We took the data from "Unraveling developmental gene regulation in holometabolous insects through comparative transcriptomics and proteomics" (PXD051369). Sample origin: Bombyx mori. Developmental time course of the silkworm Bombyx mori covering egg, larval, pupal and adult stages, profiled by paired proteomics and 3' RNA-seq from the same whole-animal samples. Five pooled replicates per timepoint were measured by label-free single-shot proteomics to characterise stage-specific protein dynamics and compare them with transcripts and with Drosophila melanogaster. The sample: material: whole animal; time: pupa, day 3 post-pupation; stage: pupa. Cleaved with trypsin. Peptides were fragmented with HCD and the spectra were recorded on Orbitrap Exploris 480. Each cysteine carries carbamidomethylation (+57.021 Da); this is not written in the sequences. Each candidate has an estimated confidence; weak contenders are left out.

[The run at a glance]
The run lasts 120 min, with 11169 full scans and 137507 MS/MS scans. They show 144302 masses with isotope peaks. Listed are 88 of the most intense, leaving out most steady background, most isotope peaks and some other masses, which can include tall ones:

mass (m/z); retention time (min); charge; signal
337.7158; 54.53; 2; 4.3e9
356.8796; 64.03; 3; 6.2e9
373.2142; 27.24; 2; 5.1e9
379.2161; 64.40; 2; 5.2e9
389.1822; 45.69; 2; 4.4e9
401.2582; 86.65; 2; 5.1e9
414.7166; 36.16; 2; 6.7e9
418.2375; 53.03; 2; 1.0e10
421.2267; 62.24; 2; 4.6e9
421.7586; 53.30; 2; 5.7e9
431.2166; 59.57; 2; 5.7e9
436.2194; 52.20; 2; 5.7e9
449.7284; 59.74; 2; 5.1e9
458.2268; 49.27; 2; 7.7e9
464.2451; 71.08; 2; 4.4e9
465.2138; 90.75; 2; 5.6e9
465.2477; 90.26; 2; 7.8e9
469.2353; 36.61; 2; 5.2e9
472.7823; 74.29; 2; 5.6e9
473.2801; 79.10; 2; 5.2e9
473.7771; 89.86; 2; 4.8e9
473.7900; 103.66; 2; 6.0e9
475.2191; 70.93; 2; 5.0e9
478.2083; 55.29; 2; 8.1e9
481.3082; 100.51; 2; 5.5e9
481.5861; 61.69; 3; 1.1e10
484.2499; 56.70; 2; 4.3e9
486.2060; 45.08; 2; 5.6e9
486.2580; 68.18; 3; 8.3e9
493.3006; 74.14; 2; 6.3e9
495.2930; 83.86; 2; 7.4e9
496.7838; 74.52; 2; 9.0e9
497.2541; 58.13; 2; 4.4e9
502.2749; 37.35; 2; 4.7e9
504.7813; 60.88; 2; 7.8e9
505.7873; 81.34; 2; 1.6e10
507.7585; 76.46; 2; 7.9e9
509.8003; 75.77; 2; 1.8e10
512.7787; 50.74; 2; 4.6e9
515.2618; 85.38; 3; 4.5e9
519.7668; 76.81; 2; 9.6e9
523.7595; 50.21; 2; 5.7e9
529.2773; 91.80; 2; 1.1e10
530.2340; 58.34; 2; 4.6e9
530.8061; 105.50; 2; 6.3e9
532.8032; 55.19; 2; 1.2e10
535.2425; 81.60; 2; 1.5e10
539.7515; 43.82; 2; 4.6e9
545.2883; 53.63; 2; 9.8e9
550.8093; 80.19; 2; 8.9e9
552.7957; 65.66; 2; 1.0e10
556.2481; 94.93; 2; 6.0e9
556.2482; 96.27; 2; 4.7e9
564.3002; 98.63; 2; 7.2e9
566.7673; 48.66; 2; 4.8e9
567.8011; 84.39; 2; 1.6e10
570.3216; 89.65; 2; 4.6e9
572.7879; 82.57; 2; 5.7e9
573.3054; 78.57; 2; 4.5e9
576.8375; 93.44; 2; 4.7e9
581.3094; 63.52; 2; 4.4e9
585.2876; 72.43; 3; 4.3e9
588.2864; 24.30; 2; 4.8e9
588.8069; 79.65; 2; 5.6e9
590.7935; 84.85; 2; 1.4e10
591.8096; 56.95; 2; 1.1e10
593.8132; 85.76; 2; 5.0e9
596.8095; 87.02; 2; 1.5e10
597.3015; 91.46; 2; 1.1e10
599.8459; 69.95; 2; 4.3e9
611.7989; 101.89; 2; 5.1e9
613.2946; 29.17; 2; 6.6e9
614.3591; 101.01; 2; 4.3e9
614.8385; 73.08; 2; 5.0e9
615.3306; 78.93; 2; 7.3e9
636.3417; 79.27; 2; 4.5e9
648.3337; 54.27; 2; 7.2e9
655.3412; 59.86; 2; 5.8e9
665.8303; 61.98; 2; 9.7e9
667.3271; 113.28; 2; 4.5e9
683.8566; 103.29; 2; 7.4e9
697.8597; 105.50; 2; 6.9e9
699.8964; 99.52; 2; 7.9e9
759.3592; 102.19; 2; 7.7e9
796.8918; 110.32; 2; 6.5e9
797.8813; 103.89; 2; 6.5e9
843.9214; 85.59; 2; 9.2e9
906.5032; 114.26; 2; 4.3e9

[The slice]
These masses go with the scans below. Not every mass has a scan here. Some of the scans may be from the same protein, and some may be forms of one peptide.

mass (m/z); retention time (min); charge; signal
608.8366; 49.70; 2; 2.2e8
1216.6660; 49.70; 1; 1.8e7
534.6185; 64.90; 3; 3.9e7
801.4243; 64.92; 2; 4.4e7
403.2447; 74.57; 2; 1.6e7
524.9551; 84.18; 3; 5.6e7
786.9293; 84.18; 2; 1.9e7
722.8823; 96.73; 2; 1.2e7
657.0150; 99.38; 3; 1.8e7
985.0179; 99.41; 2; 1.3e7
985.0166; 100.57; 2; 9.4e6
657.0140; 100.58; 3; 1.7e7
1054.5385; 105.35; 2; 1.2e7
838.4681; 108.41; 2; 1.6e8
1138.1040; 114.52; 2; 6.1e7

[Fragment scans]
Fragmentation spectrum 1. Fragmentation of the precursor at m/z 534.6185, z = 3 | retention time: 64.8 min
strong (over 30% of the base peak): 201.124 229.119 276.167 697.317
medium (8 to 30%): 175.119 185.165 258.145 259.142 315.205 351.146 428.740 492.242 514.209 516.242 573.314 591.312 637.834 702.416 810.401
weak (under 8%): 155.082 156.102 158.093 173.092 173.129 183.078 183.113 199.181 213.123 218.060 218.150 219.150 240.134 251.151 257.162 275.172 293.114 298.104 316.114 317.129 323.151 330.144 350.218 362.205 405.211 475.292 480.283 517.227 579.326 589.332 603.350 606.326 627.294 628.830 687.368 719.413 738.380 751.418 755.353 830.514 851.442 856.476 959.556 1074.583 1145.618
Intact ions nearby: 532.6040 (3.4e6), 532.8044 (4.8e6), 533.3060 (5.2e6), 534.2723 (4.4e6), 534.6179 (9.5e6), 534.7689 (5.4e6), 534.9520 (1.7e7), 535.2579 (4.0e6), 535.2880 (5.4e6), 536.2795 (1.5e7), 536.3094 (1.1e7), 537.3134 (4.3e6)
Peptide candidates:
- DLVEADEKLNSLQK (prob. 99%)
Peak annotations: 201.124 a(2), 229.119 b(2), 257.162 y(2)-H2O, 258.145 y(2)-NH3, 275.172 y(2), 298.104 internal EAD-H2O, 316.114 internal EAD, 475.292 y(4), 480.283 y(8)(2+), 573.314 y(10)(2+), 589.332 y(5), 628.830 y(11)-H2O(2+), 637.834 y(11)(2+), 687.368 y(12)(2+), 702.416 y(6), 830.514 y(7), 959.556 y(8), 1074.583 y(9), 1145.618 y(10)
Looks chimeric with: VIHLTNLMK, charge 2, m/z 534.82; its peaks: 350.218 b(3), 606.326 y(5), 719.413 y(6), 856.476 y(7)

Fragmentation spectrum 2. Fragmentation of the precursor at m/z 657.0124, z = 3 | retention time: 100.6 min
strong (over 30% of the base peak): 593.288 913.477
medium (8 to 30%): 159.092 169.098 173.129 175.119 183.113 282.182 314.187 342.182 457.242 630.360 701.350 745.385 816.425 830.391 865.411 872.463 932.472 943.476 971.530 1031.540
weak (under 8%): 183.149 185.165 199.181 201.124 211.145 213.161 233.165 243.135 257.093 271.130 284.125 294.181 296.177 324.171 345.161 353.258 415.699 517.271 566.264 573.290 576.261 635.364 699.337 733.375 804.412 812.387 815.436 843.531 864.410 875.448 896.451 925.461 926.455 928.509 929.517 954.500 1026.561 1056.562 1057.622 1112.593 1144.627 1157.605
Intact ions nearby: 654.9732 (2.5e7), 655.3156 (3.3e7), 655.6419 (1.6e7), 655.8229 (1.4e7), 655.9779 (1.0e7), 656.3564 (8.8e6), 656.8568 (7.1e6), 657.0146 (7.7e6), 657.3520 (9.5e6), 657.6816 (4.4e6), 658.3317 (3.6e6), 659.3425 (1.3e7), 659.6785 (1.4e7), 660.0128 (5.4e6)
Peptide candidates:
- KTDDLQELIPADLNIDR (prob. 99%)
Peak annotations: 175.119 y(1), 282.182 internal IPA, 284.125 internal PAD, 415.699 b(7)(2+), 457.242 y(8)(2+), 517.271 y(4), 573.290 b(5), 630.360 y(5), 701.350 b(6), 745.385 y(6), 804.412 y(14)-NH3(2+), 812.387 b(7)-H2O, 816.425 y(7), 830.391 b(7), 896.451 y(8)-NH3, 913.477 y(8), 925.461 b(8)-H2O, 926.455 b(8)-NH3, 943.476 b(8), 1026.561 y(9), 1056.562 b(9)

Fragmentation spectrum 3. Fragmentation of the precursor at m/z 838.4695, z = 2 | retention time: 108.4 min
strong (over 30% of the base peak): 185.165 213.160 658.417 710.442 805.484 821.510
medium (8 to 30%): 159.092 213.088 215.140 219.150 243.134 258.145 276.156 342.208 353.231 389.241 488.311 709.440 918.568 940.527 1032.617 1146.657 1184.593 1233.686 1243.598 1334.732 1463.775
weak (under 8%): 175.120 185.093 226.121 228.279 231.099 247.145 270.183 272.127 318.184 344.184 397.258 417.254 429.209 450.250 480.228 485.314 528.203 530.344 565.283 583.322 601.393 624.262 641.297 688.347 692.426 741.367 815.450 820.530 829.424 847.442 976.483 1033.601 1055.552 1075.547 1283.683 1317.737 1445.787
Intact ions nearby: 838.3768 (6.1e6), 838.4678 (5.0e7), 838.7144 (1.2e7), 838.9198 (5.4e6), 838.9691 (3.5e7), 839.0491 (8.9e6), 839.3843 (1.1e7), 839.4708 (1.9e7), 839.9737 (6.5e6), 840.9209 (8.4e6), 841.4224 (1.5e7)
Peptide candidates:
- VLETSNNLFGLVIEK (prob. 99%)
Peak annotations: 185.165 a(2), 213.088 internal ET-H2O, 213.160 b(2), 215.140 internal LE-CO, 231.099 internal ET, 243.134 internal LE, 258.145 y(2)-H2O, 270.183 internal GLV, 276.156 y(2), 318.184 internal LFG, 342.208 b(3), 344.184 internal LET, 389.241 y(3), 417.254 internal FGLV, 429.209 internal SNNL, 488.311 y(4), 601.393 y(5), 658.417 y(6), 805.484 y(7), 918.568 y(8), 1032.617 y(9), 1075.547 b(10), 1146.657 y(10), 1233.686 y(11), 1334.732 y(12), 1463.775 y(13)

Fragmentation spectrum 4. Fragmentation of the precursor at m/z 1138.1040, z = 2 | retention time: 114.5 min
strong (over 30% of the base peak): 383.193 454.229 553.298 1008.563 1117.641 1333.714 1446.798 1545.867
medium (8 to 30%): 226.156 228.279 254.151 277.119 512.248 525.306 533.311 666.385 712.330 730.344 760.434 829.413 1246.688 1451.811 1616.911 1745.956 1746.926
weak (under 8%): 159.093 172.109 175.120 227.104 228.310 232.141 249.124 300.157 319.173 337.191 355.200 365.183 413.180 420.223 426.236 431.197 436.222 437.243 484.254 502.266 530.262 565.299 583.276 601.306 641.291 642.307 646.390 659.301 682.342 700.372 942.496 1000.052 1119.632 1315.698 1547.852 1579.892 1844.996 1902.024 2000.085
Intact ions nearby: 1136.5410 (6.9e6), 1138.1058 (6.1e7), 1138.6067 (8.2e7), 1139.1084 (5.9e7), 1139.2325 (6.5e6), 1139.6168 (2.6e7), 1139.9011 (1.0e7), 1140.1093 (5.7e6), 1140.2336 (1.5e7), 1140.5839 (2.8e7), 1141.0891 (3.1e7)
Peptide candidates:
- EFPGVEAVISEPFINILTSGR (prob. 99%)
Peak annotations: 175.120 y(1), 227.104 internal EP, 232.141 y(2), 249.124 a(2), 254.151 internal PGV, 277.119 b(2), 300.157 internal VEA, 319.173 y(3), 383.193 internal PGVE, 413.180 b(4)-H2O, 420.223 y(4), 431.197 b(4), 454.229 internal PGVEA, 502.266 a(5), 512.248 b(5)-H2O, 530.262 b(5), 533.311 y(5), 553.298 internal PGVEAV, 641.291 b(6)-H2O, 646.390 y(6), 659.301 b(6), 712.330 b(7)-H2O, 730.344 b(7), 760.434 y(7), 829.413 b(8), 942.496 b(9), 1000.052 y(19)(2+), 1117.641 y(10), 1246.688 y(11), 1315.698 y(12)-H2O, 1333.714 y(12), 1446.798 y(13), 1545.867 y(14), 1616.911 y(15), 1745.956 y(16), 1902.024 y(18)

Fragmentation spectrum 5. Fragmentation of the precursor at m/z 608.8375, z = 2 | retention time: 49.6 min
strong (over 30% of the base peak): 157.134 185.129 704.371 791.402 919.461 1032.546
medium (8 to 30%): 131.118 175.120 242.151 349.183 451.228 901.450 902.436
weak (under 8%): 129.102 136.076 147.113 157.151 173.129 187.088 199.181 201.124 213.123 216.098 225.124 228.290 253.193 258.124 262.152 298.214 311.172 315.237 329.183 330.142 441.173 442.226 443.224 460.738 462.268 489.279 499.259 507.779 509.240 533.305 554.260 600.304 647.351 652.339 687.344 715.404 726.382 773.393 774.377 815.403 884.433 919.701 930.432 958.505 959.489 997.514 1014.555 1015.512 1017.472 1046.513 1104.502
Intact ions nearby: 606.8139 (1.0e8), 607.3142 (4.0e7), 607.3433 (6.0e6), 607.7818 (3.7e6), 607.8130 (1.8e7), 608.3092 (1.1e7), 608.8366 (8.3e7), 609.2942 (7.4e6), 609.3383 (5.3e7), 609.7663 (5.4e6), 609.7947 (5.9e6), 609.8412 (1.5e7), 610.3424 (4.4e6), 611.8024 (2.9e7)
Peptide candidates:
- AIIQSGNALSSR (prob. 99%)
Peak annotations: 157.134 a(2), 173.129 internal LS-CO, 175.120 y(1), 185.129 b(2), 201.124 internal LS, 216.098 internal QS, 242.151 internal IQ, 262.152 y(2), 298.214 b(3), 311.172 internal IQS-H2O, 329.183 internal IQS, 330.142 internal SGNA, 349.183 y(3), 451.228 y(9)-H2O(2+), 462.268 y(4), 533.305 y(5), 647.351 y(6), 687.344 y(7)-NH3, 704.371 y(7), 773.393 y(8)-H2O, 774.377 y(8)-NH3, 791.402 y(8), 901.450 y(9)-H2O, 902.436 y(9)-NH3, 919.461 y(9), 1015.512 y(10)-NH3, 1032.546 y(10)

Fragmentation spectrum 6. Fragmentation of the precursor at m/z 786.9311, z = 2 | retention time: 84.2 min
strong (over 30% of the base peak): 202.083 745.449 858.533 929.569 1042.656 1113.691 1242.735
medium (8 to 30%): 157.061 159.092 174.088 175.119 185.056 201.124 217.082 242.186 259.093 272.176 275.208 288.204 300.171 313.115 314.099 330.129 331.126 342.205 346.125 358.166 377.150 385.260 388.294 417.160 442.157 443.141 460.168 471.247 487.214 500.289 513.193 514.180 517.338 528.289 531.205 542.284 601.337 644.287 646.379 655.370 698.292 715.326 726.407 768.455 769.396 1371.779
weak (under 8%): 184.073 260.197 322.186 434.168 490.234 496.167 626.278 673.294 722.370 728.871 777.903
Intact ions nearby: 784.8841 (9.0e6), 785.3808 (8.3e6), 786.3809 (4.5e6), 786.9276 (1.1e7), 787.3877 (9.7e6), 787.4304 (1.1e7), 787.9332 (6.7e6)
Peptide candidates:
- NSEEALAIVEEIKK (prob. 99%)
Peak annotations: 174.088 a(2), 184.073 b(2)-H2O, 185.056 b(2)-NH3, 202.083 b(2), 217.082 internal SE, 242.186 internal IK, 259.093 internal EE, 275.208 y(2), 313.115 b(3)-H2O, 314.099 b(3)-NH3, 330.129 internal EEA, 331.126 b(3), 342.205 internal IVE, 346.125 internal SEE, 388.294 y(3), 417.160 internal SEEA, 442.157 b(4)-H2O, 443.141 b(4)-NH3, 460.168 b(4), 471.247 internal IVEE, 513.193 b(5)-H2O, 514.180 b(5)-NH3, 517.338 y(4), 531.205 b(5), 626.278 b(6)-H2O, 644.287 b(6), 646.379 y(5), 715.326 b(7), 745.449 y(6), 858.533 y(7), 929.569 y(8), 1042.656 y(9), 1113.691 y(10), 1242.735 y(11), 1371.779 y(12)

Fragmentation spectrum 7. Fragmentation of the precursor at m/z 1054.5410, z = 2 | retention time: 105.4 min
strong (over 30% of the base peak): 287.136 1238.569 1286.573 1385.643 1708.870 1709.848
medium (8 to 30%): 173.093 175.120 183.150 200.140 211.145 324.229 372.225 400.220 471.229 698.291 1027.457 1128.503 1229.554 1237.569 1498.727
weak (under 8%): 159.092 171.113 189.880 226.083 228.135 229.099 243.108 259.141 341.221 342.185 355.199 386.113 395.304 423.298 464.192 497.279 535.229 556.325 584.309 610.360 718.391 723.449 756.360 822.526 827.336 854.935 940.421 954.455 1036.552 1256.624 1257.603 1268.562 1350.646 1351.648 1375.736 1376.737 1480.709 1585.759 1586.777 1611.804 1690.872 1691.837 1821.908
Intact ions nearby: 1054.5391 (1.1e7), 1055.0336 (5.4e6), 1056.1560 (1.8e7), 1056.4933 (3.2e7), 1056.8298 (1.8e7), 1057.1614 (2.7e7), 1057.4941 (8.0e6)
Peptide candidates:
- TANIPILVGTTSLEYACER (prob. 99%)
Peak annotations: 173.093 b(2), 175.120 y(1), 183.150 internal IP-CO, 200.140 internal NI-CO, 211.145 internal IP, 228.135 internal NI, 259.141 a(3), 287.136 b(3), 324.229 internal IPI, 372.225 a(4), 400.220 b(4), 423.298 internal PILV, 464.192 y(3), 497.279 b(5), 535.229 y(4), 610.360 b(6), 698.291 y(5), 723.449 b(7), 827.336 y(6), 854.935 y(15)(2+), 940.421 y(7), 1027.457 y(8), 1128.503 y(9), 1229.554 y(10), 1268.562 y(11)-H2O, 1286.573 y(11), 1385.643 y(12), 1480.709 y(13)-H2O, 1498.727 y(13), 1611.804 y(14), 1690.872 y(15)-H2O, 1691.837 y(15)-NH3, 1708.870 y(15)

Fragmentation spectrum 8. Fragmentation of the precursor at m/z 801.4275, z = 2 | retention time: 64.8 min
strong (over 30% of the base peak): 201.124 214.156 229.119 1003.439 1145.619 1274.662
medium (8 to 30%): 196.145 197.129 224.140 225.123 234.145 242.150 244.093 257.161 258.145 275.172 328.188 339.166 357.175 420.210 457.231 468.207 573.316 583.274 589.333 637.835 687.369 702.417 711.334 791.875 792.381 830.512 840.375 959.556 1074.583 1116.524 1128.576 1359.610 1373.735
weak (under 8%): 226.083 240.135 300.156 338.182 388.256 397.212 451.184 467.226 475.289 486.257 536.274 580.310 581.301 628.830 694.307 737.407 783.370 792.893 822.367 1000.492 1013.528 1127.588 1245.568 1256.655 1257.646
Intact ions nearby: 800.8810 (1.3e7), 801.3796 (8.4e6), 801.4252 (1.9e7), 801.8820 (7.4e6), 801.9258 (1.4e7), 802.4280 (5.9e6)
Same neutral mass as scan 1, at another charge and at about the same time. The peaks in common include that scan's y(6), y(7), y(8), y(9), y(10), y(10)(2+), y(11)(2+) and y(12)(2+).
Peptide candidates:
- DLVEADEKLNSLQK (prob. 99%)
Peak annotations: 201.124 a(2), 214.156 internal LQ-CO, 229.119 b(2), 242.150 internal LQ, 257.161 y(2)-H2O, 258.145 y(2)-NH3, 275.172 y(2), 300.156 internal VEA, 328.188 b(3), 388.256 y(3), 457.231 b(4), 475.289 y(4), 486.257 internal DEKL, 573.316 y(10)(2+), 589.333 y(5), 628.830 y(11)-H2O(2+), 637.835 y(11)(2+), 687.369 y(12)(2+), 702.417 y(6), 830.512 y(7), 959.556 y(8), 1013.528 b(9), 1074.583 y(9), 1145.619 y(10), 1256.655 y(11)-H2O, 1257.646 y(11)-NH3, 1274.662 y(11), 1373.735 y(12)

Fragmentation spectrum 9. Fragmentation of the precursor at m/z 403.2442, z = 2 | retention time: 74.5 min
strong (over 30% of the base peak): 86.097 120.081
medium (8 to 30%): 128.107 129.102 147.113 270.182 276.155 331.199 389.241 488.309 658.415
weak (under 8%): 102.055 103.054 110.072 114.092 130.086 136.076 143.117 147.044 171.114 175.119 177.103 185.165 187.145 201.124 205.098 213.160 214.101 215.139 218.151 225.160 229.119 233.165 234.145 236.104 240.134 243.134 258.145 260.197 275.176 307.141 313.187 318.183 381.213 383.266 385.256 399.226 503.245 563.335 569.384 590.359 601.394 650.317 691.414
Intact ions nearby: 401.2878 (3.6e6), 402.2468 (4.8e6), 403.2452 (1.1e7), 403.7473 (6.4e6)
Relative to scan 3, this peptide measures about 870.45 Da lighter. Shared peaks include that scan's y(2), y(3), y(4), y(5) and y(6). Shifted by that mass: scan 3's b(10) to 205.098 (b(2) here).
Peptide candidates:
- FGLVIEK (prob. 70%)
- FGLVLEK (prob. 30%)
The sequence fits with Ile and with Leu.
Peak annotations under the best match: 86.097 immonium L/I, 102.055 immonium E, 120.081 immonium F, 129.102 y(1)-H2O, 130.086 y(1)-NH3, 143.117 internal GL-CO, 147.113 y(1), 171.114 internal GL, 177.103 a(2), 185.165 internal LV-CO, 205.098 b(2), 213.160 internal LV, 215.139 internal IE-CO, 243.134 internal IE, 258.145 y(2)-H2O, 270.182 internal GLV, 276.155 y(2), 318.183 b(3), 383.266 internal GLVI, 389.241 y(3), 488.309 y(4), 601.394 y(5), 658.415 y(6)

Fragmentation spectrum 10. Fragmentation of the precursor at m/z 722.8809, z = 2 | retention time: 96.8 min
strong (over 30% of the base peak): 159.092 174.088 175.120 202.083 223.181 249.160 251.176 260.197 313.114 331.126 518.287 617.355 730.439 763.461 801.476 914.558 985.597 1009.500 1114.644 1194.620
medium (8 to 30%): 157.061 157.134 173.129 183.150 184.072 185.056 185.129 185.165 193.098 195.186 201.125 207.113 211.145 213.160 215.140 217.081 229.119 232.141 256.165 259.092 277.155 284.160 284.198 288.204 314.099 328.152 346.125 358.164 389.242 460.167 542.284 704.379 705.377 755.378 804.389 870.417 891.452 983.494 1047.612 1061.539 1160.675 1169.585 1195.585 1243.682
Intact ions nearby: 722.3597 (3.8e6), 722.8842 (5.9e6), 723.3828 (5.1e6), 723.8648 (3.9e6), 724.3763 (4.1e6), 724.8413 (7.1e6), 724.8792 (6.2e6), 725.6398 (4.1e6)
Against scan 6, the neutral mass is about 128.10 Da lighter. Recurring here: that scan's b(2), b(3) and b(4). Moved by the same mass: scan 6's y(3) to 260.197 (y(2) here), y(4) to 389.242 (y(3) here), y(5) to 518.287 (y(4) here), y(6) to 617.355 (y(5) here), y(7) to 730.439 (y(6) here).
Peptide candidates:
- NSEEALAIVEEIK (prob. 99%)
Peak annotations: 174.088 a(2), 184.072 b(2)-H2O, 185.056 b(2)-NH3, 202.083 b(2), 256.165 internal ALA, 260.197 y(2), 284.198 internal AIV, 313.114 b(3)-H2O, 314.099 b(3)-NH3, 331.126 b(3), 346.125 internal SEE, 358.164 internal VEE, 389.242 y(3), 460.167 b(4), 518.287 y(4), 617.355 y(5), 730.439 y(6), 801.476 y(7), 914.558 y(8), 985.597 y(9), 1114.644 y(10), 1243.682 y(11)

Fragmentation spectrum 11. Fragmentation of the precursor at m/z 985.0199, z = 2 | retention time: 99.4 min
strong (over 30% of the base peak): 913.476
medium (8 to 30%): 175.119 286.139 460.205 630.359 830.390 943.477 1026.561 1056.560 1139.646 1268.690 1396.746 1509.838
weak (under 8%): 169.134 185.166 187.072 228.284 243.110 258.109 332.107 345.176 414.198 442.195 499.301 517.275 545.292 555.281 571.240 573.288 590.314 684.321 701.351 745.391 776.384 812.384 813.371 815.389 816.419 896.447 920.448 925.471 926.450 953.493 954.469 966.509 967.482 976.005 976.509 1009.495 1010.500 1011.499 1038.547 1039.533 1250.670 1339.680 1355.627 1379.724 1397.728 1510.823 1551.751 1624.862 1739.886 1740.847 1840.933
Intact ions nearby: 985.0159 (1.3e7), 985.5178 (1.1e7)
The same neutral mass as scan 2, at another charge. The peaks in common include that scan's b(9), y(1), y(4), y(5), y(6), y(7), y(8) and y(9).
Peptide candidates:
- KTDDLQELIPADLNIDR (prob. 99%)
Peak annotations: 175.119 y(1), 187.072 internal AD, 258.109 internal QE, 332.107 internal TDD, 345.176 b(3), 414.198 internal ADLN, 442.195 b(4)-H2O, 460.205 b(4), 517.275 y(4), 545.292 a(5), 555.281 b(5)-H2O, 573.288 b(5), 630.359 y(5), 684.321 b(6)-NH3, 701.351 b(6), 745.391 y(6), 812.384 b(7)-H2O, 813.371 b(7)-NH3, 816.419 y(7), 830.390 b(7), 896.447 y(8)-NH3, 913.476 y(8), 925.471 b(8)-H2O, 926.450 b(8)-NH3, 943.477 b(8), 976.005 parent-H2O(2+), 976.509 parent-NH3(2+), 1026.561 y(9), 1038.547 b(9)-H2O, 1039.533 b(9)-NH3, 1056.560 b(9), 1139.646 y(10), 1250.670 y(11)-H2O, 1268.690 y(11), 1339.680 b(12), 1379.724 y(12)-NH3, 1396.746 y(12), 1509.838 y(13), 1624.862 y(14), 1739.886 y(15), 1840.933 y(16)

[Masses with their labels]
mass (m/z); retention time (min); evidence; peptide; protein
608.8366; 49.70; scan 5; AIIQSGNALSSR; Carboxylesterase type B domain-containing protein (A0A8R2M7F2)
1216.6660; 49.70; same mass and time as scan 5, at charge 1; AIIQSGNALSSR; Carboxylesterase type B domain-containing protein (A0A8R2M7F2)
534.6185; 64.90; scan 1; DLVEADEKLNSLQK; Carboxylesterase type B domain-containing protein (A0A8R2M7F2)
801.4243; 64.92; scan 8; DLVEADEKLNSLQK; Carboxylesterase type B domain-containing protein (A0A8R2M7F2)
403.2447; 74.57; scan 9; FGLVIEK (I or L uncertain); Carboxylesterase type B domain-containing protein (A0A8R2M7F2)
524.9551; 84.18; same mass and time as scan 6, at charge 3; NSEEALAIVEEIKK; Carboxylesterase type B domain-containing protein (A0A8R2M7F2)
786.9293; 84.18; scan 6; NSEEALAIVEEIKK; Carboxylesterase type B domain-containing protein (A0A8R2M7F2)
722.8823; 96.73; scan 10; NSEEALAIVEEIK; Carboxylesterase type B domain-containing protein (A0A8R2M7F2)
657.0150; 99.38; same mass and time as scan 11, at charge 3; KTDDLQELIPADLNIDR; Carboxylesterase type B domain-containing protein (A0A8R2M7F2)
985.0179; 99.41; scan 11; KTDDLQELIPADLNIDR; Carboxylesterase type B domain-containing protein (A0A8R2M7F2)
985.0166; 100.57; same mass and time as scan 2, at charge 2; KTDDLQELIPADLNIDR; Carboxylesterase type B domain-containing protein (A0A8R2M7F2)
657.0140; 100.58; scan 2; KTDDLQELIPADLNIDR; Carboxylesterase type B domain-containing protein (A0A8R2M7F2)
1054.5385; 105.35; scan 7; TANIPILVGTTSLEYACER; Carboxylesterase type B domain-containing protein (A0A8R2M7F2)
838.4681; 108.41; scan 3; VLETSNNLFGLVIEK; Carboxylesterase type B domain-containing protein (A0A8R2M7F2)
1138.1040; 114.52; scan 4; EFPGVEAVISEPFINILTSGR; Carboxylesterase type B domain-containing protein (A0A8R2M7F2)

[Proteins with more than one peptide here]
- Scans 1, 2, 3, 4, 5, 6, 7, 8, 9, 10 and 11: 9 peptides of Carboxylesterase type B domain-containing protein (733006, A0A8R2M7F2). These scans cover residues 313-324 and 362-461 of its 843 residues.